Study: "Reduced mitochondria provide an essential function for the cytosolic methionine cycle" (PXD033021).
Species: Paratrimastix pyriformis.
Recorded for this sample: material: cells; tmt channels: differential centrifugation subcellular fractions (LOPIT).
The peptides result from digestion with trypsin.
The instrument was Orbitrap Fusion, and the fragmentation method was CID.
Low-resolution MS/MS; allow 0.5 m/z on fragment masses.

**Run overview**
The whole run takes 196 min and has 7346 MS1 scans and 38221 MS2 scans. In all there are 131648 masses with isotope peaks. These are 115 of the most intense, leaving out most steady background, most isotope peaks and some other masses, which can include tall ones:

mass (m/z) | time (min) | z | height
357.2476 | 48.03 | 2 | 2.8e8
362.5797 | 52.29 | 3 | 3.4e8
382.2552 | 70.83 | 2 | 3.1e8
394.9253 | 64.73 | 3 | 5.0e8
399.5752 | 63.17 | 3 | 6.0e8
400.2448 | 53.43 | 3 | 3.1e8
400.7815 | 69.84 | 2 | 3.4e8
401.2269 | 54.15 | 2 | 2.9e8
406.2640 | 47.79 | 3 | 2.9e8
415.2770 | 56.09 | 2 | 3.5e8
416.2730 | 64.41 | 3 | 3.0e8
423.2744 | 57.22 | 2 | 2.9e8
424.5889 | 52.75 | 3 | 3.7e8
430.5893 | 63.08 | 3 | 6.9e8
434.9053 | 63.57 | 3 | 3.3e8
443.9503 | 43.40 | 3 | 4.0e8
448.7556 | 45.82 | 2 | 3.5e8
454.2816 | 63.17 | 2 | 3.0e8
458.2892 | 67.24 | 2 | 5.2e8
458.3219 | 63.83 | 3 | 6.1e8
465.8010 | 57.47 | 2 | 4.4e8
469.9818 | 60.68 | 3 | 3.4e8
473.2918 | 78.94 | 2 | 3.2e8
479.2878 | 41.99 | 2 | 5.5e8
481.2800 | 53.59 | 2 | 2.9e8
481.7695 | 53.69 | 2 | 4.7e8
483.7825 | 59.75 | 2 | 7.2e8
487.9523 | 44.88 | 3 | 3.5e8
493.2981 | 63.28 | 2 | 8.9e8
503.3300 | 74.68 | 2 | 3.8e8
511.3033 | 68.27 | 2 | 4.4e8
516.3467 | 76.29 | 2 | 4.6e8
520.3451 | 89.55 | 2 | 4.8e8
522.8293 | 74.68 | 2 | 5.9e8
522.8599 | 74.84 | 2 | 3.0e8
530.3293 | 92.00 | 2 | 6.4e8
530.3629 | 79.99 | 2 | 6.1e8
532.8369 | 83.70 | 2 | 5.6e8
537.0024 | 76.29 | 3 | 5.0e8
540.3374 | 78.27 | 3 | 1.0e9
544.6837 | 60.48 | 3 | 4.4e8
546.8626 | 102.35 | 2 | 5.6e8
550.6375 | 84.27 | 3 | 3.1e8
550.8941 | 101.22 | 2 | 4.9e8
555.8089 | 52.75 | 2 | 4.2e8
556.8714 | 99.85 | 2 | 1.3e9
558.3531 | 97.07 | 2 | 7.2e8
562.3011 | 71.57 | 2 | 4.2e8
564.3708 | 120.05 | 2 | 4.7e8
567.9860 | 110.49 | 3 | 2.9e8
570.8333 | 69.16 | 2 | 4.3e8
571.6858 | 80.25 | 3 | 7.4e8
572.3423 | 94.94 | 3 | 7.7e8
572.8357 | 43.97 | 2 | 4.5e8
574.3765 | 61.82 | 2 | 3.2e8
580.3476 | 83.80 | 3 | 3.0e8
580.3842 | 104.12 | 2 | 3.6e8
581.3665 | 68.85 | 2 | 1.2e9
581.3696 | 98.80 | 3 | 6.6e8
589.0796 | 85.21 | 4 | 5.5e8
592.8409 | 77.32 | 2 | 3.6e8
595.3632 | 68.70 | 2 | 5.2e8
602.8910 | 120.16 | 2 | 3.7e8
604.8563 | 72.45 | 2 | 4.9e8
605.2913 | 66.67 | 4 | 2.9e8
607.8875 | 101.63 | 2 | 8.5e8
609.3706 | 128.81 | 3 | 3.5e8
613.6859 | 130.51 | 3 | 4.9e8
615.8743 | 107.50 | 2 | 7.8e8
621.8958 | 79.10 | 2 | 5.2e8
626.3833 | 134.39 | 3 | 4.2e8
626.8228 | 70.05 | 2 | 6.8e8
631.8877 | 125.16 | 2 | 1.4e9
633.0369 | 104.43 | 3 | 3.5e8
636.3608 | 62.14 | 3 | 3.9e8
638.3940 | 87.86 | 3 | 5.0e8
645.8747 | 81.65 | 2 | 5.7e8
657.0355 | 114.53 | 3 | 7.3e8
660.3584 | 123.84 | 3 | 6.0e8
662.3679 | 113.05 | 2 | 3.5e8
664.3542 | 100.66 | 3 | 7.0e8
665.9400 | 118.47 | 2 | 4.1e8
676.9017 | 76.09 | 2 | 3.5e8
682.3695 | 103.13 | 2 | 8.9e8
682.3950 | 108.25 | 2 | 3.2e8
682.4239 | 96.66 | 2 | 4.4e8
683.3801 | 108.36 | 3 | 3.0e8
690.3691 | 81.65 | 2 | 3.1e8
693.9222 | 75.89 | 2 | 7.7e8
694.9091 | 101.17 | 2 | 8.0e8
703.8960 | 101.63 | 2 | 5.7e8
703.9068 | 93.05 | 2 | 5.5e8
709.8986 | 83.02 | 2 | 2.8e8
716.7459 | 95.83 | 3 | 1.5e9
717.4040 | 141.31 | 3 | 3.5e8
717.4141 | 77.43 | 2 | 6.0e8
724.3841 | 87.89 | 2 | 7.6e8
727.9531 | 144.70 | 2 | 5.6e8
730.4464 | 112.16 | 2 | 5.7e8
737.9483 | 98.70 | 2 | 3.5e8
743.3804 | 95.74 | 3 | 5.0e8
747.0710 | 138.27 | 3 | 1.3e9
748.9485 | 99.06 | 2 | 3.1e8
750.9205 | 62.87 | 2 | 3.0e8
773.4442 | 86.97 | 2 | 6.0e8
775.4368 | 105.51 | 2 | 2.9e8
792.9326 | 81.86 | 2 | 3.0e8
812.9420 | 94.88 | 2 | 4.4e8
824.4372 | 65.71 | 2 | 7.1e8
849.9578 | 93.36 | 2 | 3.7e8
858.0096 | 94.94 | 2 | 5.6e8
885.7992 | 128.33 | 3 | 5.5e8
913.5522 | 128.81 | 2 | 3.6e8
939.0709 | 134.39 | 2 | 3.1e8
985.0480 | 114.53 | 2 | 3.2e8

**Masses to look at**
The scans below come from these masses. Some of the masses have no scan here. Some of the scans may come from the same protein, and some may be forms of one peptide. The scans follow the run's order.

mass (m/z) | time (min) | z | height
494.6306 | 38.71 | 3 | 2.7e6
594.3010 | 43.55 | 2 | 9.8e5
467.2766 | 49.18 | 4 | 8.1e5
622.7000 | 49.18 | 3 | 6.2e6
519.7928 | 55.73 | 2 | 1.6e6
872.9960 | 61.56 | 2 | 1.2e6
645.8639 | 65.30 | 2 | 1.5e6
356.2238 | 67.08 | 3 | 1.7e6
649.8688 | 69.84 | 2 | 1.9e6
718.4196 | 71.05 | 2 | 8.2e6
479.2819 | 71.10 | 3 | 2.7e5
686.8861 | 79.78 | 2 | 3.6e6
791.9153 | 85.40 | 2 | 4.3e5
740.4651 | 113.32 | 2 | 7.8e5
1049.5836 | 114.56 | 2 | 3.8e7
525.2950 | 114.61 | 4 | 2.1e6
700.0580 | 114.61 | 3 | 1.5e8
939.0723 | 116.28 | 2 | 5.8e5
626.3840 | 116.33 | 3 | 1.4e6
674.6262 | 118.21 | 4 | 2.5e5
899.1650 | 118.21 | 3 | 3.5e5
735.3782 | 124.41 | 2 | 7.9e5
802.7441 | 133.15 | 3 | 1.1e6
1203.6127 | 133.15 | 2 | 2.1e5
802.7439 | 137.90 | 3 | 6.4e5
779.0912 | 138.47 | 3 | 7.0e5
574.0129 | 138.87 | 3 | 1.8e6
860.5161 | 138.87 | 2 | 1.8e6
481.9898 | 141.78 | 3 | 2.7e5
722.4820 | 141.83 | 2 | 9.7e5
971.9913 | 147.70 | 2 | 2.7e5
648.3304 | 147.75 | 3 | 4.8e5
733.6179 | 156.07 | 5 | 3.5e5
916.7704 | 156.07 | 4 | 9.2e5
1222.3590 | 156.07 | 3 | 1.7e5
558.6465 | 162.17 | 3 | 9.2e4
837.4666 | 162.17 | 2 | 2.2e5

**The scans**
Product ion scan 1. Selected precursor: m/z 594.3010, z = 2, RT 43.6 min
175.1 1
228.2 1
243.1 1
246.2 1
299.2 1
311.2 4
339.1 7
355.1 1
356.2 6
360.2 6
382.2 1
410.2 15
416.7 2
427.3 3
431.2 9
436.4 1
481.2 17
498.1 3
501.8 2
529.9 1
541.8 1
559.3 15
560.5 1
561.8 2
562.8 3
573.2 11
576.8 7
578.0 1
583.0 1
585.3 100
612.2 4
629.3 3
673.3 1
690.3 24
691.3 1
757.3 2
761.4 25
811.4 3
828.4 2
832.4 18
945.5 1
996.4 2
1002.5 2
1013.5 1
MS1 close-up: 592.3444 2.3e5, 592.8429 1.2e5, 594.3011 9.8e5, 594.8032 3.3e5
Match: QGGLAAMQANAR (prob. 99%)
From: Phosphoserine aminotransferase (PAPYR_1542, A0ABQ8URU9)
Assignments:
175.1  y1
360.2  y3
431.2  y4
559.3  y5
690.3  y6
761.4  y7
832.4  y8
416.7  y8^2
356.2  b4
427.3  b5
498.1  b6
629.3  b7
828.4  b9
1013.5  b11
339.1  b4-NH3
410.2  b5-NH3
481.2  b6-NH3
612.2  b7-NH3
811.4  b9-NH3
585.3  prec-H2O^2
691.3  y6 isotope

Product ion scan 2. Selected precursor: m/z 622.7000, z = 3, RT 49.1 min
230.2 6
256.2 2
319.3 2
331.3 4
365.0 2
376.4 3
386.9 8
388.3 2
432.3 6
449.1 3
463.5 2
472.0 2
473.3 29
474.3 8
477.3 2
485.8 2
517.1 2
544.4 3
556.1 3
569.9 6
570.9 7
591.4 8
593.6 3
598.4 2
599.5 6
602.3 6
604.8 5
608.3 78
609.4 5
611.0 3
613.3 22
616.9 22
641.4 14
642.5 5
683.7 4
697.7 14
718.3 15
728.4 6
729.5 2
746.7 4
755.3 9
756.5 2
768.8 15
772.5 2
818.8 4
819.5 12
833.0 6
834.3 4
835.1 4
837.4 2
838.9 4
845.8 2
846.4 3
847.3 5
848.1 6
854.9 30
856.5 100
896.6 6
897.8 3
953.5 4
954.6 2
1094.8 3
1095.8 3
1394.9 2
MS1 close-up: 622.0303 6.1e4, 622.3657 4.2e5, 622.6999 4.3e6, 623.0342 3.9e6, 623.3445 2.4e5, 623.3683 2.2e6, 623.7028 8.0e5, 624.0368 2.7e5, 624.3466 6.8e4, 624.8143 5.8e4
Match: (+229.16)-TTPSRPTPASPAPK(+229.16) (prob. 99%)
From: Uncharacterized protein (PAPYR_2206, A0ABQ8UPT8)
Assignments:
376.4  y1
473.3  y2
544.4  y3
641.4  y4
728.4  y5
896.6  y7
1094.8  y9
718.3  y12^2
768.8  y13^2
331.3  b1
432.3  b2
772.5  b5
386.9  b5^2
569.9  b9^2
613.3  b10^2
697.7  b12^2
598.4  b4-H2O
755.3  b5-NH3
953.5  b7-NH3
474.3  y2 isotope
642.5  y4 isotope
729.5  y5 isotope
756.5  b5-NH3 isotope
897.8  y7 isotope
954.6  b7-NH3 isotope

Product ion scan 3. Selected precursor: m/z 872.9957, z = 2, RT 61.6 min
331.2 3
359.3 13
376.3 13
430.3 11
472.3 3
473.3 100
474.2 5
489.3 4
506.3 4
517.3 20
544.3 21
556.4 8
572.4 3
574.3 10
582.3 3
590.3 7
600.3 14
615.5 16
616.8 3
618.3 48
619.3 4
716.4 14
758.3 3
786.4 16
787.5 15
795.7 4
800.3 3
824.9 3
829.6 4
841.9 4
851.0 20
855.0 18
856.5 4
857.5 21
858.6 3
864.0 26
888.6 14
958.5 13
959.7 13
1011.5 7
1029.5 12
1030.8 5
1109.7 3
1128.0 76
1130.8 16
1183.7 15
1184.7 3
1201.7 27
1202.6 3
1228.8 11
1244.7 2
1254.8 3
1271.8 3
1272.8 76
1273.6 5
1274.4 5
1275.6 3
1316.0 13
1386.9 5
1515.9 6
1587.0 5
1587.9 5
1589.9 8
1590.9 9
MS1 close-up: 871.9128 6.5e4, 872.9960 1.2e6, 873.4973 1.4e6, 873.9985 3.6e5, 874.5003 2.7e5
Match: (+229.16)-EASTPAATATAAPK(+229.16) (prob. 99%)
From: Uncharacterized protein (PAPYR_2206, A0ABQ8UPT8)
Assignments:
376.3  y1
473.3  y2
544.3  y3
615.5  y4
716.4  y5
888.6  y7
1030.8  y9
1128.0  y10
1228.8  y11
1316.0  y12
1386.9  y13
359.3  b1
430.3  b2
517.3  b3
618.3  b4
786.4  b6
857.5  b7
958.5  b8
1029.5  b9
1130.8  b10
1201.7  b11
1272.8  b12
1109.7  y10-H2O
600.3  b4-H2O
1011.5  b9-H2O
1183.7  b11-H2O
1254.8  b12-H2O
331.2  a1
489.3  a3
590.3  a4
829.6  a7
1244.7  a12
864.0  prec-H2O^2
474.2  y2 isotope
619.3  b4 isotope
858.6  b7 isotope
1184.7  b11-H2O isotope
1202.6  b11 isotope

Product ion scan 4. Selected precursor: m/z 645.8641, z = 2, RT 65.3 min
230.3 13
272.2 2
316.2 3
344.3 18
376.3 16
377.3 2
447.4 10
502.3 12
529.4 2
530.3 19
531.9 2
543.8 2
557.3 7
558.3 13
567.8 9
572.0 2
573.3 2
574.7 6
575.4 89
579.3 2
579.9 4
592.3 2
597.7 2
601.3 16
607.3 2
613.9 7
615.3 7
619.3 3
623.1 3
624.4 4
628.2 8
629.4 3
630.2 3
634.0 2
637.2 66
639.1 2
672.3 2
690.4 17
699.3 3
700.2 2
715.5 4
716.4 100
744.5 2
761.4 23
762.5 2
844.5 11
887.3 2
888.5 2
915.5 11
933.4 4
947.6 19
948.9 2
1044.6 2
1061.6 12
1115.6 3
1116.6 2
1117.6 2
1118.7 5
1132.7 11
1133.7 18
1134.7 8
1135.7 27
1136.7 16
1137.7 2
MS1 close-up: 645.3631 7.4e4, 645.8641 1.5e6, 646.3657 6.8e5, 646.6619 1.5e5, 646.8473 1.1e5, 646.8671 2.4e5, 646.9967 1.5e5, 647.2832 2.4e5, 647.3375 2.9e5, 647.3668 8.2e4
Match: (+229.16)-NWADQAK(+229.16) (prob. 99%)
From: Phosphoserine aminotransferase (PAPYR_1542, A0ABQ8URU9)
Assignments:
376.3  y1
447.4  y2
575.4  y3
690.4  y4
761.4  y5
947.6  y6
344.3  b1
530.3  b2
601.3  b3
716.4  b4
844.5  b5
915.5  b6
557.3  y3-H2O
558.3  y3-NH3
316.2  a1
502.3  a2
637.2  prec-H2O^2
377.3  y1 isotope
762.5  y5 isotope

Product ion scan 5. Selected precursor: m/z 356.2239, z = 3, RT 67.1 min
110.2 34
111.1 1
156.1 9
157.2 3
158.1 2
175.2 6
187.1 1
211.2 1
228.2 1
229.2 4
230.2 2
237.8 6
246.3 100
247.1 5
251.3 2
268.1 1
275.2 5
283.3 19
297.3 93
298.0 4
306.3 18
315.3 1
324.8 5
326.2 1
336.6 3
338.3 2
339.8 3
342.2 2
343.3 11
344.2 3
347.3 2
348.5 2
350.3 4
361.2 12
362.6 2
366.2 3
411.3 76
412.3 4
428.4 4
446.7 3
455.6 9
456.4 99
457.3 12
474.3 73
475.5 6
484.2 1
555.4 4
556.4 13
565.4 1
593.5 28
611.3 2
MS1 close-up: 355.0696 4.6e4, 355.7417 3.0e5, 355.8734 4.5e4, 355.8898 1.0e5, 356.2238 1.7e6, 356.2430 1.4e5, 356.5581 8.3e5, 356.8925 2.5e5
Match: (+229.16)-LIHLDAR (prob. 99%)
From: Leucine Rich Repeat family protein (PAPYR_9431, A0ABQ8UD39)
Assignments:
175.2  y1
246.3  y2
361.2  y3
474.3  y4
237.8  y4^2
611.3  y5
306.3  y5^2
343.3  b1
456.4  b2
593.5  b3
297.3  b3^2
411.3  b5^2
428.4  a2
110.2  H immonium
457.3  b2 isotope
475.5  y4 isotope

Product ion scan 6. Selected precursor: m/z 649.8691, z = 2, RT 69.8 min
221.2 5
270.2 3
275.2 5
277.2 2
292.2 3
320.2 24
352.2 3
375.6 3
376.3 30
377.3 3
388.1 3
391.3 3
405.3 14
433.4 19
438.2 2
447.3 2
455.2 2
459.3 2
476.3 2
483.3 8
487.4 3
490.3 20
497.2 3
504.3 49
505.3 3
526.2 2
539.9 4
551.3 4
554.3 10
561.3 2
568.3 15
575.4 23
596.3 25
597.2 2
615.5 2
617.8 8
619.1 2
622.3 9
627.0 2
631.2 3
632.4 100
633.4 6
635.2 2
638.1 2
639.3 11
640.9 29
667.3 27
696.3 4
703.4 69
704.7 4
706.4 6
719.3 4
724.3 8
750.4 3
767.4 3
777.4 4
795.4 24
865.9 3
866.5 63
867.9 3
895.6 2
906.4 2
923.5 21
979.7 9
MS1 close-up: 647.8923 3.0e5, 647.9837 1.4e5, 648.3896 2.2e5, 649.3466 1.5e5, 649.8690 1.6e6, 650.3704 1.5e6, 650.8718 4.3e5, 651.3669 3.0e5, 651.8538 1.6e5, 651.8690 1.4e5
Match: YGVIYAGAQK(+229.16) (prob. 99%)
From: Phosphoserine aminotransferase (PAPYR_1542, A0ABQ8URU9)
Assignments:
376.3  y1
504.3  y2
575.4  y3
632.4  y4
703.4  y5
352.2  y5^2
866.5  y6
979.7  y7
490.3  y7^2
539.9  y8^2
221.2  b2
320.2  b3
433.4  b4
596.3  b5
667.3  b6
724.3  b7
795.4  b8
923.5  b9
487.4  y2-NH3
615.5  y4-NH3
706.4  b7-H2O
777.4  b8-H2O
906.4  b9-NH3
292.2  a3
405.3  a4
568.3  a5 or y9^2
640.9  prec-H2O^2
377.3  y1 isotope
505.3  y2 isotope
597.2  b5 isotope
633.4  y4 isotope

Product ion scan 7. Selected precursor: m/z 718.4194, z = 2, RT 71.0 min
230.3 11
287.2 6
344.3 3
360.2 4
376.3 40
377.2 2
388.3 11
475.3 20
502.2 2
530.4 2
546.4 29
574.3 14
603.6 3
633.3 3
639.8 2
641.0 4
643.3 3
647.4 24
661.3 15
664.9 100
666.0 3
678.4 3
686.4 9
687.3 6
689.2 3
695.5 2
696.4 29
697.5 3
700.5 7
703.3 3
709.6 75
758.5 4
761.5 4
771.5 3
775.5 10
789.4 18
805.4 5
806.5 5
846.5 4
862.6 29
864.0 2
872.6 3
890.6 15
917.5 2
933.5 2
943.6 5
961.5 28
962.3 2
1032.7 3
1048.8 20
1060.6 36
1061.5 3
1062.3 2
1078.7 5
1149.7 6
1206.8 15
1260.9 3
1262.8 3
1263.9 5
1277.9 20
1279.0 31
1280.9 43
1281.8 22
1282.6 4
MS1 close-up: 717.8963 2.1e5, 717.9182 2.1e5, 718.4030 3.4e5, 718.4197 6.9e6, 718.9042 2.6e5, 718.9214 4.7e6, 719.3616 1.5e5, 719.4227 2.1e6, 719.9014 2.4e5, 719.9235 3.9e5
Match: (+229.16)-GTWSQTAVK(+229.16) (prob. 99%)
From: Phosphoserine aminotransferase (PAPYR_1542, A0ABQ8URU9)
Assignments:
376.3  y1
475.3  y2
546.4  y3
647.4  y4
775.5  y5
862.6  y6
1048.8  y7
1149.7  y8
287.2  b1
388.3  b2
574.3  b3
661.3  b4
789.4  b5
890.6  b6
961.5  b7
1060.6  b8
758.5  y5-NH3
643.3  b4-H2O
771.5  b5-H2O
943.6  b7-H2O
360.2  a2
761.5  a5
933.5  a7
1032.7  a8
709.6  prec-H2O^2
377.2  y1 isotope
962.3  b7 isotope
1061.5  b8 isotope

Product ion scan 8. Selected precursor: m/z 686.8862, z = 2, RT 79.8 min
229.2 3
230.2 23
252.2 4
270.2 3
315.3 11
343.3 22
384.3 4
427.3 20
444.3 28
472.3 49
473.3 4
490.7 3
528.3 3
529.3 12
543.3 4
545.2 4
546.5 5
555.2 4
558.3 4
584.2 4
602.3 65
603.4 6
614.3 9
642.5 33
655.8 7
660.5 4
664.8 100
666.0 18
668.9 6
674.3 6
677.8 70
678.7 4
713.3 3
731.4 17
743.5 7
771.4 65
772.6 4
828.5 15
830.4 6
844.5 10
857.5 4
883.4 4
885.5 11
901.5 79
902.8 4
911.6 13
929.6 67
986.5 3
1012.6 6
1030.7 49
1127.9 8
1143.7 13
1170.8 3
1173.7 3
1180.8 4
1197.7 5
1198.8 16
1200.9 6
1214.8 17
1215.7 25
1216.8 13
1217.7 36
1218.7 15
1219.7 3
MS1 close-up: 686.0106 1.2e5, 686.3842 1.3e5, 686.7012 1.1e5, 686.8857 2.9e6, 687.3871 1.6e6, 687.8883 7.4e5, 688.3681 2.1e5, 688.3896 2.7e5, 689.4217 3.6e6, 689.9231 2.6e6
Match: (+229.16)-LEGLEGTPTAR (prob. 99%)
From: WD40 repeat protein (PAPYR_4165, A0ABQ8UMS2)
Assignments:
545.2  y5
602.3  y6
731.4  y7
844.5  y8
901.5  y9
1030.7  y10
343.3  b1
472.3  b2
529.3  b3
642.5  b4
771.4  b5
828.5  b6
929.6  b7
1127.9  b9
1198.8  b10
229.2  y2-NH3
427.3  y4-NH3
528.3  y5-NH3
584.2  y6-H2O
713.3  y7-H2O
883.4  y9-H2O
1012.6  y10-H2O
911.6  b7-H2O
1180.8  b10-H2O
315.3  a1
614.3  a4
743.5  a5
1170.8  a10
444.3  y4 or a2
677.8  prec-H2O^2
473.3  b2 isotope
603.4  y6 isotope
772.6  b5 isotope

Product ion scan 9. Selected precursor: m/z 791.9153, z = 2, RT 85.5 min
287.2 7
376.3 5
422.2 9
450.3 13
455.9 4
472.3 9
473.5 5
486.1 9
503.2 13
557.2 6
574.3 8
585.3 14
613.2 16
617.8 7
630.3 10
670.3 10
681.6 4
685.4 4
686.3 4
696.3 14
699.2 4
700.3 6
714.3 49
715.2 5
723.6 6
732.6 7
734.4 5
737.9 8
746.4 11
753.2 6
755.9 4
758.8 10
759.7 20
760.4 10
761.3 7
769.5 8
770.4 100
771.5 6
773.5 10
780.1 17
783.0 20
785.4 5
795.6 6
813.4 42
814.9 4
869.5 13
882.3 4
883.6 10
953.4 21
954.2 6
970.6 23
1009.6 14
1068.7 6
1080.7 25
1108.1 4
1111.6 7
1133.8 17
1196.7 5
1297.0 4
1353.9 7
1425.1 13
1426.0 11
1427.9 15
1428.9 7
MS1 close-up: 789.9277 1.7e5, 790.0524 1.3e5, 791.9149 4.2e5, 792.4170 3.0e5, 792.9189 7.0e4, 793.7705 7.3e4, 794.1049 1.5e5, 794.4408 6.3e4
Match: (+229.16)-GYYTVPVAPAC(+57.02)R (prob. 99%)
From: Phosphoserine aminotransferase (PAPYR_1542, A0ABQ8URU9)
Assignments:
503.2  y4
574.3  y5
770.4  y7
869.5  y8
970.6  y9
1133.8  y10
287.2  b1
450.3  b2
613.2  b3
714.3  b4
813.4  b5
1009.6  b7
1080.7  b8
557.2  y5-NH3
953.4  y9-NH3
696.3  b4-H2O
795.6  b5-H2O
422.2  a2
585.3  a3
785.4  a5
486.1  y9^2 or y4-NH3
783.0  prec-H2O^2
715.2  b4 isotope
771.5  y7 isotope
954.2  y9-NH3 isotope

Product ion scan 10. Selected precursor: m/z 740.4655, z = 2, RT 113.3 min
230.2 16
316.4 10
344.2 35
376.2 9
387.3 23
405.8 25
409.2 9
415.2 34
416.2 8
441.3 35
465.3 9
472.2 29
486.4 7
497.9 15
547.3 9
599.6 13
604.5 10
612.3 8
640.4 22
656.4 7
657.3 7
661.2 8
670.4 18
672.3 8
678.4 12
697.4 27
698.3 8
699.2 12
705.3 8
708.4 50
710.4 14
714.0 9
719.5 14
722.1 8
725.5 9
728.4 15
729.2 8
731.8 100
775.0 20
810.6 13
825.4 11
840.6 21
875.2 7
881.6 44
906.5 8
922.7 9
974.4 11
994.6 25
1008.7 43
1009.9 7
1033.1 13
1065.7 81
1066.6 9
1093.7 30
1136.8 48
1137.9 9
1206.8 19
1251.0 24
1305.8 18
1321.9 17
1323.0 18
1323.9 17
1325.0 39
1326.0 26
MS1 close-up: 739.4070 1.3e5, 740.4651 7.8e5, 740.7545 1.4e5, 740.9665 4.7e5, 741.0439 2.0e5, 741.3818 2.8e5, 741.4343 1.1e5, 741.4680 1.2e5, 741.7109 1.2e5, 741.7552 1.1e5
Match: (+229.16)-NAGPAGLAIVIVR (prob. 99%)
From: Phosphoserine aminotransferase (PAPYR_1542, A0ABQ8URU9)
Assignments:
486.4  y4
599.6  y5
670.4  y6
840.6  y8
1008.7  y10
1065.7  y11
1136.8  y12
344.2  b1
415.2  b2
472.2  b3
640.4  b5
697.4  b6
810.6  b7
881.6  b8
994.6  b9
1093.7  b10
1206.8  b11
1305.8  b12
316.4  a1
612.3  a5
387.3  y3 or a2
731.8  prec-H2O^2
416.2  b2 isotope
698.3  b6 isotope
1009.9  y10 isotope
1066.6  y11 isotope
1137.9  y12 isotope

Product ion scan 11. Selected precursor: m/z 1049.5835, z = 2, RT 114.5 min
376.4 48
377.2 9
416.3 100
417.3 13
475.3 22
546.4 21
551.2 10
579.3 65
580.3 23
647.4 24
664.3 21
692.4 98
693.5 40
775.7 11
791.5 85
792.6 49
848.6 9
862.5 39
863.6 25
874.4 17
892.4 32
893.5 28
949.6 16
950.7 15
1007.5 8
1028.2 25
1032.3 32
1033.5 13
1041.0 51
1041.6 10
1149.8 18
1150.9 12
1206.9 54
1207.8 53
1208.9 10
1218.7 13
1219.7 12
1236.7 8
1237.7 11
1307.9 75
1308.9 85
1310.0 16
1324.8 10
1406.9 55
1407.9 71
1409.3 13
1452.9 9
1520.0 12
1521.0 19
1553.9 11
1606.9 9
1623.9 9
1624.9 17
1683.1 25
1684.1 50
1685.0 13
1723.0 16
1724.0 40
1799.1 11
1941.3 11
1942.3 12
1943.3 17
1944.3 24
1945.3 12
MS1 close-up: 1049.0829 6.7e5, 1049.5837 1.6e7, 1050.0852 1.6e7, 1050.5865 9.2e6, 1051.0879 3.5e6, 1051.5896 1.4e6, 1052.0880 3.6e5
Relative to scan 7, this peptide measures about 662.33 Da heavier. The peaks in common include that scan's y1, y2, y3, y4, y5, y6 and y8. Moved by the same mass: that scan's b1 to 949.6 (b7 here), b3 to 1236.7 (b9 here), b7 to 1623.9 (b13 here), b8 to 1723.0 (b14 here).
Match: (+229.16)-ADYIVTGTWSQTAVK(+229.16) (prob. 99%)
From: Phosphoserine aminotransferase (PAPYR_1542, A0ABQ8URU9)
Assignments:
376.4  y1
475.3  y2
546.4  y3
647.4  y4
775.7  y5
862.5  y6
1149.8  y8
1206.9  y9
1307.9  y10
1406.9  y11
1520.0  y12
1683.1  y13
416.3  b2
579.3  b3
692.4  b4
791.5  b5
892.4  b6
949.6  b7
1236.7  b9
1623.9  b13
1723.0  b14
874.4  b6-H2O
1218.7  b9-H2O
1606.9  b13-NH3
551.2  a3
664.3  a4
1041.0  prec-H2O^2
377.2  y1 isotope
417.3  b2 isotope
580.3  b3 isotope
693.5  b4 isotope
792.6  b5 isotope
863.6  y6 isotope
1150.9  y8 isotope
1219.7  b9-H2O isotope

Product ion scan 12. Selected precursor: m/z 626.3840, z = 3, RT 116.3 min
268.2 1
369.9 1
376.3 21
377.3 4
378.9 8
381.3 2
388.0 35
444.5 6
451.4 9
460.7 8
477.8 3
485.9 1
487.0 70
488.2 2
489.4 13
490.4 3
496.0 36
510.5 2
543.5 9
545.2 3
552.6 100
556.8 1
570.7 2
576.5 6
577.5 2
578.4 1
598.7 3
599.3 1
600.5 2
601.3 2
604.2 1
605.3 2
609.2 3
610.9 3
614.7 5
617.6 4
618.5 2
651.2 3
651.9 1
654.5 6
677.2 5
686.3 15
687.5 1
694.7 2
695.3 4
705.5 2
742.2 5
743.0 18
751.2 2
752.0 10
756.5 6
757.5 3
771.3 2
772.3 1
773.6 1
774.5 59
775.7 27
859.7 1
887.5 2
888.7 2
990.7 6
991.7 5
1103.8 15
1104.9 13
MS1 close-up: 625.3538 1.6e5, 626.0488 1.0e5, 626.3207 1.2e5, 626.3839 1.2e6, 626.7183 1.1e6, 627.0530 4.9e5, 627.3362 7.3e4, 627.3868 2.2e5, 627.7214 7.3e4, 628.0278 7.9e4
Match: (+229.16)-VTSTSLTALPTSLK(+229.16) (prob. 99%)
From: Leucine Rich Repeat family protein (PAPYR_9431, A0ABQ8UD39)
Assignments:
376.3  y1
489.4  y2
576.5  y3
774.5  y5
388.0  y5^2
887.5  y6
444.5  y6^2
460.7  b7^2
990.7  b8
496.0  b8^2
1103.8  b9
552.6  b9^2
756.5  y5-H2O
600.5  b4-H2O
451.4  b7-H2O^2
487.0  b8-H2O^2
543.5  b9-H2O^2
377.3  y1 isotope
490.4  y2 isotope
577.5  y3 isotope
757.5  y5-H2O isotope
775.7  y5 isotope
991.7  b8 isotope
1104.9  b9 isotope

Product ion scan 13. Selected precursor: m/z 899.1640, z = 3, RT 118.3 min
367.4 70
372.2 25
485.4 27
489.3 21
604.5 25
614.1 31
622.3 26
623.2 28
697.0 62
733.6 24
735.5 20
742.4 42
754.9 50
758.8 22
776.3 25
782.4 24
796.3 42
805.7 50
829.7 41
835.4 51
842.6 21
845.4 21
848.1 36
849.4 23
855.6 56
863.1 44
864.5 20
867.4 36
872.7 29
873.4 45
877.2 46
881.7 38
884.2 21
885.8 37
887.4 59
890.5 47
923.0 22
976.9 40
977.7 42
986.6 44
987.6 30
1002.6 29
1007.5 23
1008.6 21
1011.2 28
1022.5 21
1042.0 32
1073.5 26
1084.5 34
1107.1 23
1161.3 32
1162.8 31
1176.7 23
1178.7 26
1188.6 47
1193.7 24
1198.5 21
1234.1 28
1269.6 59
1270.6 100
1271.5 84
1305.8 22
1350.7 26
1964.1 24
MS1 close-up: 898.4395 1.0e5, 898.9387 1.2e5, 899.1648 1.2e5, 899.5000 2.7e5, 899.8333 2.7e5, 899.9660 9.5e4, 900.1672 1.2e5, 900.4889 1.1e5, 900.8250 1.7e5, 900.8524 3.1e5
Match: (+229.16)-AALEQMLSDDITTTGADK(+229.16)K(+229.16) (prob. 99%)
From: WD40 repeat protein (PAPYR_4165, A0ABQ8UMS2)
Assignments:
733.6  y2
367.4  y2^2
1178.7  y7
697.0  y9^2
754.9  y10^2
855.6  y12^2
977.7  y14^2
1042.0  y15^2
1162.8  y17^2
1198.5  y18^2
372.2  b2
485.4  b3
614.1  b4
742.4  b5
873.4  b6
986.6  b7
1073.5  b8
1188.6  b9
845.4  a6
987.6  b7 isotope

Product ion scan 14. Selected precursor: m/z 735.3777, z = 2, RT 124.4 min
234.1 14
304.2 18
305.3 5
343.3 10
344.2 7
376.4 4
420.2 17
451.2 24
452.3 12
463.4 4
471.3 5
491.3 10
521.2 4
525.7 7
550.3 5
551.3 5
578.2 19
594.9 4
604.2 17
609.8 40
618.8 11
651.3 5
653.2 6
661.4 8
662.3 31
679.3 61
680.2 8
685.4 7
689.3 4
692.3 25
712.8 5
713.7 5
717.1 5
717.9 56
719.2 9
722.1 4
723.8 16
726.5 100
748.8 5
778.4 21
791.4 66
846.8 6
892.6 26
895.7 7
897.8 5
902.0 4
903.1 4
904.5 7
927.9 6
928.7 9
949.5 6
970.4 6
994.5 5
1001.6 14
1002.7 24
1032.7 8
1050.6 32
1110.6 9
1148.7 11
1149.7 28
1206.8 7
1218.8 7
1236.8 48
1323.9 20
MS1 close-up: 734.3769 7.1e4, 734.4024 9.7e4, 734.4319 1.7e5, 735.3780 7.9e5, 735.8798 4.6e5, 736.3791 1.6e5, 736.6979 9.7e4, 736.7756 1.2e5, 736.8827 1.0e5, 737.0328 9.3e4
Relative to scan 11, this peptide measures about 628.41 Da lighter. The peaks in common include scan 11's b4, b5, b6, b7 and b9. Moved by the same mass: scan 11's y6 to 234.1 (y2 here), y8 to 521.2 (y4 here), y9 to 578.2 (y5 here), y10 to 679.3 (y6 here), y11 to 778.4 (y7 here).
Match: (+229.16)-ADYIVTGTWSQ (prob. 99%)
From: Phosphoserine aminotransferase (PAPYR_1542, A0ABQ8URU9)
Assignments:
234.1  y2
420.2  y3
521.2  y4
578.2  y5
679.3  y6
778.4  y7
692.3  b4
791.4  b5
892.6  b6
949.5  b7
1050.6  b8
1236.8  b9
661.4  y6-H2O
662.3  y6-NH3
1032.7  b8-H2O
1218.8  b9-H2O
726.5  prec-H2O^2
680.2  y6 isotope

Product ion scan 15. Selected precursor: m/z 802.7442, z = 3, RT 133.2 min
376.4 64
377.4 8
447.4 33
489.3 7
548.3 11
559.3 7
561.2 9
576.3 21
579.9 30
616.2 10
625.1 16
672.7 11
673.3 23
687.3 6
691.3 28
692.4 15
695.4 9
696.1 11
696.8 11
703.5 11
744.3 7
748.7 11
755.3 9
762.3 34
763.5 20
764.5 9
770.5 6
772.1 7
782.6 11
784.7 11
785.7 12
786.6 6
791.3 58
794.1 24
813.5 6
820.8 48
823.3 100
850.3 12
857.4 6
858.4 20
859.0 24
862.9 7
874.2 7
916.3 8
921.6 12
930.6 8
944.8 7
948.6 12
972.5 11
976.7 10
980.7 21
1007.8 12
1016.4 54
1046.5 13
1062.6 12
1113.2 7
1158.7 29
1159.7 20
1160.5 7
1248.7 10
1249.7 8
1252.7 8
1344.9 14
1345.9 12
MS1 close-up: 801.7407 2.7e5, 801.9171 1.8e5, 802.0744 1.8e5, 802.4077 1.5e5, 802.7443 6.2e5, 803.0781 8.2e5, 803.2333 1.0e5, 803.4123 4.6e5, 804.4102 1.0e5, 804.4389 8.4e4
Match: (+229.16)-TIDTC(+57.02)PQIWNWADQ(+0.98)AK(+229.16) (prob. 99%)
From: Phosphoserine aminotransferase (PAPYR_1542, A0ABQ8URU9)
Assignments:
376.4  y1
447.4  y2
576.3  y3
691.3  y4
762.3  y5
948.6  y6
1062.6  y7
1248.7  y8
625.1  y8^2
794.1  y11^2
874.2  y12^2
1158.7  b8
579.9  b8^2
1344.9  b9
823.3  b11^2
858.4  b12^2
980.7  b14^2
1016.4  b15^2
930.6  y6-H2O
377.4  y1 isotope
692.4  y4 isotope
763.5  y5 isotope
1159.7  b8 isotope
1249.7  y8 isotope
1345.9  b9 isotope

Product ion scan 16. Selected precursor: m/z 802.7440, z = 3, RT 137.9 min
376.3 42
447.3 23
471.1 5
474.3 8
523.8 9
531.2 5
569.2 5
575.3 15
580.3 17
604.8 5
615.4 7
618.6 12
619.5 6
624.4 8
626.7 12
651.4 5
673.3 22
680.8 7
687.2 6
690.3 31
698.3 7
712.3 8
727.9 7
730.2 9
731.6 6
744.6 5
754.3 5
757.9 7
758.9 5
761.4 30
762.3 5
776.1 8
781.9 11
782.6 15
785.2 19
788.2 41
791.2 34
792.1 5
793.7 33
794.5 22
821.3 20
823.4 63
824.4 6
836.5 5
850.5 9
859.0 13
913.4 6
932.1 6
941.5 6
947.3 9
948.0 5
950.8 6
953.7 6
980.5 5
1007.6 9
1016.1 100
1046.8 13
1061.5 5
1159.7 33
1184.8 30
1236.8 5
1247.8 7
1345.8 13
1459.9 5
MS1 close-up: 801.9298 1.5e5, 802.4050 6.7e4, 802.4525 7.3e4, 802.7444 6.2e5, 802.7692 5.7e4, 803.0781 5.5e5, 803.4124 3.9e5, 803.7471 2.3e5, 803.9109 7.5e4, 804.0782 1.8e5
The same precursor as scan 15, but 5 min later. A modification may sit on another residue here, which would move the fragments between the two sites. The peaks in common include that scan's b8^2, b11^2, b14^2, b15^2, y1, y2 and y11^2.
Match: (+229.16)-TIDTC(+57.02)PQ(+0.98)IWNWADQAK(+229.16) (prob. 80%)
From: Phosphoserine aminotransferase (PAPYR_1542, A0ABQ8URU9), if the peptide is right
Assignments:
376.3  y1
447.3  y2
575.3  y3
690.3  y4
761.4  y5
947.3  y6
474.3  y6^2
1061.5  y7
1247.8  y8
624.4  y8^2
680.8  y9^2
793.7  y11^2
1046.8  b7
523.8  b7^2
1159.7  b8
580.3  b8^2
1345.8  b9
1459.9  b10
730.2  b10^2
823.4  b11^2
859.0  b12^2
980.5  b14^2
1016.1  b15^2
615.4  y8-H2O^2
785.2  y11-H2O^2
673.3  b9^2 or y4-NH3
762.3  y5 isotope

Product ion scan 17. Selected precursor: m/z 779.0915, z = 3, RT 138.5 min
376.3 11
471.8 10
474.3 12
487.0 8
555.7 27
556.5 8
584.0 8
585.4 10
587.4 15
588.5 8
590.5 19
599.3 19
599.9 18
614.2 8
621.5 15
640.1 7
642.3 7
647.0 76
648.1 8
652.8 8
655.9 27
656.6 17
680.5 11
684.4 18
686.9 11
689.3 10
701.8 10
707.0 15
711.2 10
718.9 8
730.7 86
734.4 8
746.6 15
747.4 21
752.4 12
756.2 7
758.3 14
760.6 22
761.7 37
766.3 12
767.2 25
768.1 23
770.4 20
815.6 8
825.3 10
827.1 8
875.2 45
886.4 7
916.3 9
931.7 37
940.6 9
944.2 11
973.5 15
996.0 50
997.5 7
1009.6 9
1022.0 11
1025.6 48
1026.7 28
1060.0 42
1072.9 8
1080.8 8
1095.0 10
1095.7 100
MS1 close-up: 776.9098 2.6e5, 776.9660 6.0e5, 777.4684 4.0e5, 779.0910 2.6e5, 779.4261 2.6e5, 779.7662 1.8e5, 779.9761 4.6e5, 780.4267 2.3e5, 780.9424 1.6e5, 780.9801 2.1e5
Match: (+229.16)-VHNFSAGPASLPLEVLQQAQ (prob. 99%)
From: Phosphoserine aminotransferase (PAPYR_1542, A0ABQ8URU9)
Assignments:
474.3  y4
587.4  y5
815.6  y7
1025.6  y9
471.8  b7^2
599.3  b10^2
655.9  b11^2
875.2  b15^2
931.7  b16^2
996.0  b17^2
1060.0  b18^2
1095.0  b19^2
640.1  y12-H2O^2
647.0  b11-H2O^2
588.5  y5 isotope
1026.7  y9 isotope

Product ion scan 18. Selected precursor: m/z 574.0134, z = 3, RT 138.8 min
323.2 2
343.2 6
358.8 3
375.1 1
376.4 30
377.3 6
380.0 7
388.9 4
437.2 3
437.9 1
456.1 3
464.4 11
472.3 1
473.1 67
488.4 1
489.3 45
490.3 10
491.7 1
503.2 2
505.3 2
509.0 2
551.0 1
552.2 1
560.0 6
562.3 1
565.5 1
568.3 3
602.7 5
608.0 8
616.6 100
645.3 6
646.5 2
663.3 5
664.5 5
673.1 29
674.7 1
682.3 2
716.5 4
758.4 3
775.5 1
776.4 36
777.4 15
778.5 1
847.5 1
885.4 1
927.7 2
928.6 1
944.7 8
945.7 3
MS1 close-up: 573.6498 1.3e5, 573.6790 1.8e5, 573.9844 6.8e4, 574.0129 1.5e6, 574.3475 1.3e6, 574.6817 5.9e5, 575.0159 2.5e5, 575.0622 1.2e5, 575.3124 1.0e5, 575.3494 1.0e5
Match: (+229.16)-GAFASIPMNLLK(+229.16) (prob. 99%)
From: Phosphoserine aminotransferase (PAPYR_1542, A0ABQ8URU9)
Assignments:
376.4  y1
489.3  y2
716.5  y4
358.8  y4^2
944.7  y6
473.1  y6^2
663.3  b5
776.4  b6
388.9  b6^2
437.2  b7^2
560.0  b9^2
616.6  b10^2
464.4  y6-NH3^2
645.3  b5-H2O
758.4  b6-H2O
673.1  b11^2 or y10-H2O^2
377.3  y1 isotope
490.3  y2 isotope
646.5  b5-H2O isotope
777.4  b6 isotope
945.7  y6 isotope

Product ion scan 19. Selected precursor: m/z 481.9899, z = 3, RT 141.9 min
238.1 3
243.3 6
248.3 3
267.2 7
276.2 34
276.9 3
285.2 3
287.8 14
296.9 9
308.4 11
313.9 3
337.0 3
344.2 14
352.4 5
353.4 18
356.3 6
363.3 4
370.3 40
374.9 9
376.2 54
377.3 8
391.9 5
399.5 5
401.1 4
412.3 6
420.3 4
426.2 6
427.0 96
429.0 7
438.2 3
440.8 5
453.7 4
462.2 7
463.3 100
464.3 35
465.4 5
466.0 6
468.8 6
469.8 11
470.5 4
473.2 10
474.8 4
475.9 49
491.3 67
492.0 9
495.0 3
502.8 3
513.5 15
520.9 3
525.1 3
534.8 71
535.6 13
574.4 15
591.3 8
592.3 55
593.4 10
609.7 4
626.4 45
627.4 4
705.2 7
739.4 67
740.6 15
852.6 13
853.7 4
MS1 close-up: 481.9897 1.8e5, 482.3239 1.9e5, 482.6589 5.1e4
Match: (+229.16)-IVAILLESK(+229.16) (prob. 99%)
From: TKL protein kinase (PAPYR_2362, A0ABQ8USJ7)
Assignments:
376.2  y1
463.3  y2
592.3  y3
296.9  y3^2
353.4  y4^2
626.4  b4
739.4  b5
370.3  b5^2
852.6  b6
427.0  b6^2
491.3  b7^2
534.8  b8^2
574.4  y3-H2O
344.2  y4-H2O^2
475.9  prec-H2O^3
377.3  y1 isotope
464.3  y2 isotope
593.4  y3 isotope
627.4  b4 isotope
740.6  b5 isotope
853.7  b6 isotope

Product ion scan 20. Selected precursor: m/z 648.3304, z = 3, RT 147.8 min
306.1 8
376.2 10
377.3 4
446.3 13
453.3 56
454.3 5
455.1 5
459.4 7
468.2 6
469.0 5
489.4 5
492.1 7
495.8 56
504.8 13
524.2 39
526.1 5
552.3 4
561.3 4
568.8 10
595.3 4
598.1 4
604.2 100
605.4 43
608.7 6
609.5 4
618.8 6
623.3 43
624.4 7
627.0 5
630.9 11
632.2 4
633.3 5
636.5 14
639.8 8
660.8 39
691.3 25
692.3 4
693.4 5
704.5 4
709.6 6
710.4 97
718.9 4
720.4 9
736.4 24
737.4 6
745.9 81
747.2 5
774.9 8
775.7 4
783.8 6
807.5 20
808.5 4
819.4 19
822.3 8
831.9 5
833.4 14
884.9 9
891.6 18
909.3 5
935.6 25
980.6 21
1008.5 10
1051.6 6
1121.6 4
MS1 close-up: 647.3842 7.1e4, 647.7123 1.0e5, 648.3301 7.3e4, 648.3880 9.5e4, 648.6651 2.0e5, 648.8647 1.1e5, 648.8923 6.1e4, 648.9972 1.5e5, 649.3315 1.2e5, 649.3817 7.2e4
Match: (+229.16)-AC(+57.02)TMESVQALVAFMR (prob. 99%)
From: Phosphoserine aminotransferase (PAPYR_1542, A0ABQ8URU9)
Assignments:
306.1  y2
453.3  y3
524.2  y4
623.3  y5
736.4  y6
807.5  y7
935.6  y8
468.2  y8^2
1121.6  y10
561.3  y10^2
691.3  y12^2
693.4  b4
822.3  b5
909.3  b6
1008.5  b7
504.8  b7^2
568.8  b8^2
604.2  b9^2
660.8  b10^2
710.4  b11^2
745.9  b12^2
819.4  b13^2
884.9  b14^2
495.8  b7-H2O^2
595.3  b9-H2O^2
454.3  y3 isotope
624.4  y5 isotope
737.4  y6 isotope
808.5  y7 isotope

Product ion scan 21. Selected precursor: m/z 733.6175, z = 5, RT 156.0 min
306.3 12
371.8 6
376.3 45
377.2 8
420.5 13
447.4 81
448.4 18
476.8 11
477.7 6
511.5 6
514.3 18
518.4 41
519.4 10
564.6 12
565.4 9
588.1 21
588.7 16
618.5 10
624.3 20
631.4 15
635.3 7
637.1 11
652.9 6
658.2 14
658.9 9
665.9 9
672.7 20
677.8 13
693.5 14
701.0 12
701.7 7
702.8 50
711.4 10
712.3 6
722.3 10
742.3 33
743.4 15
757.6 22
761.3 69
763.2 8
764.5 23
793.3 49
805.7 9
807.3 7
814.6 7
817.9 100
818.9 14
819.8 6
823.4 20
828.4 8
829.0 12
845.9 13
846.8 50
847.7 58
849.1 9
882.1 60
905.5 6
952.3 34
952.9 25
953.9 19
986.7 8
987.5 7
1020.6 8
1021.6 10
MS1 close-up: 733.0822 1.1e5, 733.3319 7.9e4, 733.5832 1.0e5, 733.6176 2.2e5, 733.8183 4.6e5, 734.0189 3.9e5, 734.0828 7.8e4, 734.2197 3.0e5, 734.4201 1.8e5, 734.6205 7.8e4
Match: (+229.16)-AAAAPMPLPDASVVLGAPIPAGPAPTAEQAAIAAK(+229.16) (prob. 90%)
From: ER lumen protein-retaining receptor (PAPYR_10875, A0ABQ8U4Z8)
Assignments:
376.3  y1
447.4  y2
518.4  y3
631.4  y4
702.8  y5
763.2  y14^2
952.3  y18^2
514.3  b4
742.3  b6
986.7  b19^2
1021.6  a9
377.2  y1 isotope
448.4  y2 isotope
519.4  y3 isotope
743.4  b6 isotope

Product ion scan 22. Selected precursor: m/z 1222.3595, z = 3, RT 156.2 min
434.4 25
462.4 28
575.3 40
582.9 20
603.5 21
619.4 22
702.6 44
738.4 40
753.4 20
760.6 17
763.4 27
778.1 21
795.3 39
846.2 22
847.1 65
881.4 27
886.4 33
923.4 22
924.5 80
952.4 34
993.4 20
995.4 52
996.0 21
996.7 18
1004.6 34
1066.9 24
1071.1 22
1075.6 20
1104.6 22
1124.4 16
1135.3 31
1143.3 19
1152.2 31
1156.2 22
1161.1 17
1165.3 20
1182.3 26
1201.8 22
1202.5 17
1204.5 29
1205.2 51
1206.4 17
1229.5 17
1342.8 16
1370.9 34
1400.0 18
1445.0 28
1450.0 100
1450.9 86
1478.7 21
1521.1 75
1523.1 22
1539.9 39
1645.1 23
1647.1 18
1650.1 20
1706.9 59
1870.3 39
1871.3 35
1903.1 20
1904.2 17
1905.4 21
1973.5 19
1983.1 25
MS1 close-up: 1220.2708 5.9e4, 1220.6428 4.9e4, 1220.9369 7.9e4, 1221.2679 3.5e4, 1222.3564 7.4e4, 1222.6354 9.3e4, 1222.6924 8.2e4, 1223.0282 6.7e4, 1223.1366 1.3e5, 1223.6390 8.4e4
Match: (+229.16)-AAAAPMPLPDASVVLGAPIPAGPAPTAEQAAIAAK(+229.16) at M+1 (prob. 55%)
From: ER lumen protein-retaining receptor (PAPYR_10875, A0ABQ8U4Z8), if the peptide is right
Assignments:
702.6  y5
1370.9  y12
847.1  y16^2
1903.1  y18
952.4  y18^2
1647.1  y33^2
1521.1  b14
846.2  b16^2
881.4  b17^2
1645.1  b34^2
1904.2  y18 isotope

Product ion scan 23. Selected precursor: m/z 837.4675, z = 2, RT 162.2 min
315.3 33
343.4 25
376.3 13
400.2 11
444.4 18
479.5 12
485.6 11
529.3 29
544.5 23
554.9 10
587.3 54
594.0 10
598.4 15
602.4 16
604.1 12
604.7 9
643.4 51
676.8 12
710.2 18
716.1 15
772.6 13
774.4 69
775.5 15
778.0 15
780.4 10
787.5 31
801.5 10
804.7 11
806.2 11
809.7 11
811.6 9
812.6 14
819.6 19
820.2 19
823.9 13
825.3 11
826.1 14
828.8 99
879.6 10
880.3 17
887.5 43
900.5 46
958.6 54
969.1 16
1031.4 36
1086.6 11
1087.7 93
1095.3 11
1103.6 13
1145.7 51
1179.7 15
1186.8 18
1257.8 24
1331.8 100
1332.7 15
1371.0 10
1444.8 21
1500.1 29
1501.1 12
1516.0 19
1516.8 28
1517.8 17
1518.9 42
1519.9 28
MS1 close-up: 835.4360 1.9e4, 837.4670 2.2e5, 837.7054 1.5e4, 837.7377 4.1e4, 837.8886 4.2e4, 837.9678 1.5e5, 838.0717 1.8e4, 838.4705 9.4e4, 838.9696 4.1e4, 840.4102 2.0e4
Match: (+229.16)-LWNMLAEVALER (prob. 99%)
From: WD40 repeat protein (PAPYR_4165, A0ABQ8UMS2)
Assignments:
587.3  y5
787.5  y7
900.5  y8
1031.4  y9
1145.7  y10
1331.8  y11
343.4  b1
529.3  b2
643.4  b3
774.4  b4
887.5  b5
958.6  b6
1087.7  b7
1186.8  b8
1257.8  b9
1371.0  b10
400.2  y3-NH3
315.3  a1
828.8  prec-H2O^2
775.5  b4 isotope
1332.7  y11 isotope

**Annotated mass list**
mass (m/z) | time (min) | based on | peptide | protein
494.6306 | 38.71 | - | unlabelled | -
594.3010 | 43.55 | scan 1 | QGGLAAMQANAR | Phosphoserine aminotransferase (A0ABQ8URU9)
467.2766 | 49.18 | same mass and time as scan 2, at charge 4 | (+229.16)-TTPSRPTPASPAPK(+229.16) | Uncharacterized protein (A0ABQ8UPT8)
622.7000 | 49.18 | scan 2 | (+229.16)-TTPSRPTPASPAPK(+229.16) | Uncharacterized protein (A0ABQ8UPT8)
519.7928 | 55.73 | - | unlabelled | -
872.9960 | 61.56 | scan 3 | (+229.16)-EASTPAATATAAPK(+229.16) | Uncharacterized protein (A0ABQ8UPT8)
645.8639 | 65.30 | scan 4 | (+229.16)-NWADQAK(+229.16) | Phosphoserine aminotransferase (A0ABQ8URU9)
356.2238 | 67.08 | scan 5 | (+229.16)-LIHLDAR | Leucine Rich Repeat family protein (A0ABQ8UD39)
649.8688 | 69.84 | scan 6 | YGVIYAGAQK(+229.16) | Phosphoserine aminotransferase (A0ABQ8URU9)
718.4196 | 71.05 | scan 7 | (+229.16)-GTWSQTAVK(+229.16) | Phosphoserine aminotransferase (A0ABQ8URU9)
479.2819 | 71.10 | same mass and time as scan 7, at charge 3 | (+229.16)-GTWSQTAVK(+229.16) | Phosphoserine aminotransferase (A0ABQ8URU9)
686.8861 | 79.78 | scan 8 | (+229.16)-LEGLEGTPTAR | WD40 repeat protein (A0ABQ8UMS2)
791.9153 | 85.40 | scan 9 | (+229.16)-GYYTVPVAPAC(+57.02)R | Phosphoserine aminotransferase (A0ABQ8URU9)
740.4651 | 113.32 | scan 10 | (+229.16)-NAGPAGLAIVIVR | Phosphoserine aminotransferase (A0ABQ8URU9)
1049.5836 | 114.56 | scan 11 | (+229.16)-ADYIVTGTWSQTAVK(+229.16) | Phosphoserine aminotransferase (A0ABQ8URU9)
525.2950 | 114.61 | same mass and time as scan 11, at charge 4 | (+229.16)-ADYIVTGTWSQTAVK(+229.16) | Phosphoserine aminotransferase (A0ABQ8URU9)
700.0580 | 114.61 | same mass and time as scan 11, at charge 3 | (+229.16)-ADYIVTGTWSQTAVK(+229.16) | Phosphoserine aminotransferase (A0ABQ8URU9)
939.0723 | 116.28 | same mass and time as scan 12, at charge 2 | (+229.16)-VTSTSLTALPTSLK(+229.16) | Leucine Rich Repeat family protein (A0ABQ8UD39)
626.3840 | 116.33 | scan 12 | (+229.16)-VTSTSLTALPTSLK(+229.16) | Leucine Rich Repeat family protein (A0ABQ8UD39)
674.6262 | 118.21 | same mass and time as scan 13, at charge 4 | (+229.16)-AALEQMLSDDITTTGADK(+229.16)K(+229.16) | WD40 repeat protein (A0ABQ8UMS2)
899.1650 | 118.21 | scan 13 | (+229.16)-AALEQMLSDDITTTGADK(+229.16)K(+229.16) | WD40 repeat protein (A0ABQ8UMS2)
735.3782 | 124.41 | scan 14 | (+229.16)-ADYIVTGTWSQ | Phosphoserine aminotransferase (A0ABQ8URU9)
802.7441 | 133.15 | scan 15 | (+229.16)-TIDTC(+57.02)PQIWNWADQ(+0.98)AK(+229.16) | Phosphoserine aminotransferase (A0ABQ8URU9)
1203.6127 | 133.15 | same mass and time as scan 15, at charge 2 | (+229.16)-TIDTC(+57.02)PQIWNWADQ(+0.98)AK(+229.16) | Phosphoserine aminotransferase (A0ABQ8URU9)
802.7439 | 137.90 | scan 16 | (+229.16)-TIDTC(+57.02)PQ(+0.98)IWNWADQAK(+229.16) (uncertain) | Phosphoserine aminotransferase (A0ABQ8URU9), if the peptide is right
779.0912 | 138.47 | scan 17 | (+229.16)-VHNFSAGPASLPLEVLQQAQ | Phosphoserine aminotransferase (A0ABQ8URU9)
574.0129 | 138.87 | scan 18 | (+229.16)-GAFASIPMNLLK(+229.16) | Phosphoserine aminotransferase (A0ABQ8URU9)
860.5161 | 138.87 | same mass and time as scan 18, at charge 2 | (+229.16)-GAFASIPMNLLK(+229.16) | Phosphoserine aminotransferase (A0ABQ8URU9)
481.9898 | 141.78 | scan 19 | (+229.16)-IVAILLESK(+229.16) | TKL protein kinase (A0ABQ8USJ7)
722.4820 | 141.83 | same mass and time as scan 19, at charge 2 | (+229.16)-IVAILLESK(+229.16) | TKL protein kinase (A0ABQ8USJ7)
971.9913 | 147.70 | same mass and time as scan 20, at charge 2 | (+229.16)-AC(+57.02)TMESVQALVAFMR | Phosphoserine aminotransferase (A0ABQ8URU9)
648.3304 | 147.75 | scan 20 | (+229.16)-AC(+57.02)TMESVQALVAFMR | Phosphoserine aminotransferase (A0ABQ8URU9)
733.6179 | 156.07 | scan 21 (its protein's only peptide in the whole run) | (+229.16)-AAAAPMPLPDASVVLGAPIPAGPAPTAEQAAIAAK(+229.16) | ER lumen protein-retaining receptor (A0ABQ8U4Z8) (rests on one peptide)
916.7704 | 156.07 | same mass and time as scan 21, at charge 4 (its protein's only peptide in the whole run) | (+229.16)-AAAAPMPLPDASVVLGAPIPAGPAPTAEQAAIAAK(+229.16) | ER lumen protein-retaining receptor (A0ABQ8U4Z8) (rests on one peptide)
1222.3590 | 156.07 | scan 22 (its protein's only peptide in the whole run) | (+229.16)-AAAAPMPLPDASVVLGAPIPAGPAPTAEQAAIAAK(+229.16) at M+1 (uncertain) | ER lumen protein-retaining receptor (A0ABQ8U4Z8), if the peptide is right (rests on one peptide)
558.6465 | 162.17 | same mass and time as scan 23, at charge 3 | (+229.16)-LWNMLAEVALER | WD40 repeat protein (A0ABQ8UMS2)
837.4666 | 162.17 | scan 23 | (+229.16)-LWNMLAEVALER | WD40 repeat protein (A0ABQ8UMS2)

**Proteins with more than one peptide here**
- Scans 1, 4, 6, 7, 9, 10, 11, 14, 15, 17, 18 and 20: 12 peptides of Phosphoserine aminotransferase (PAPYR_1542, A0ABQ8URU9). These scans cover residues 8-27, 82-93, 99-113, 195-217, 224-239, 265-276, 291-302 and 350-364 of its 387 residues. Scan 16 may belong here too.
- Scans 2 and 3: 2 peptides of Uncharacterized protein (PAPYR_2206, A0ABQ8UPT8). These scans cover residues 128-141 and 154-167 of its 196 residues.
- Scans 5 and 12: 2 peptides of Leucine Rich Repeat family protein (PAPYR_9431, A0ABQ8UD39). These scans cover residues 223-236 and 432-438 of its 545 residues.
- Scans 8, 13 and 23: 3 peptides of WD40 repeat protein (PAPYR_4165, A0ABQ8UMS2). These scans cover residues 247-258, 631-649 and 721-731 of its 827 residues.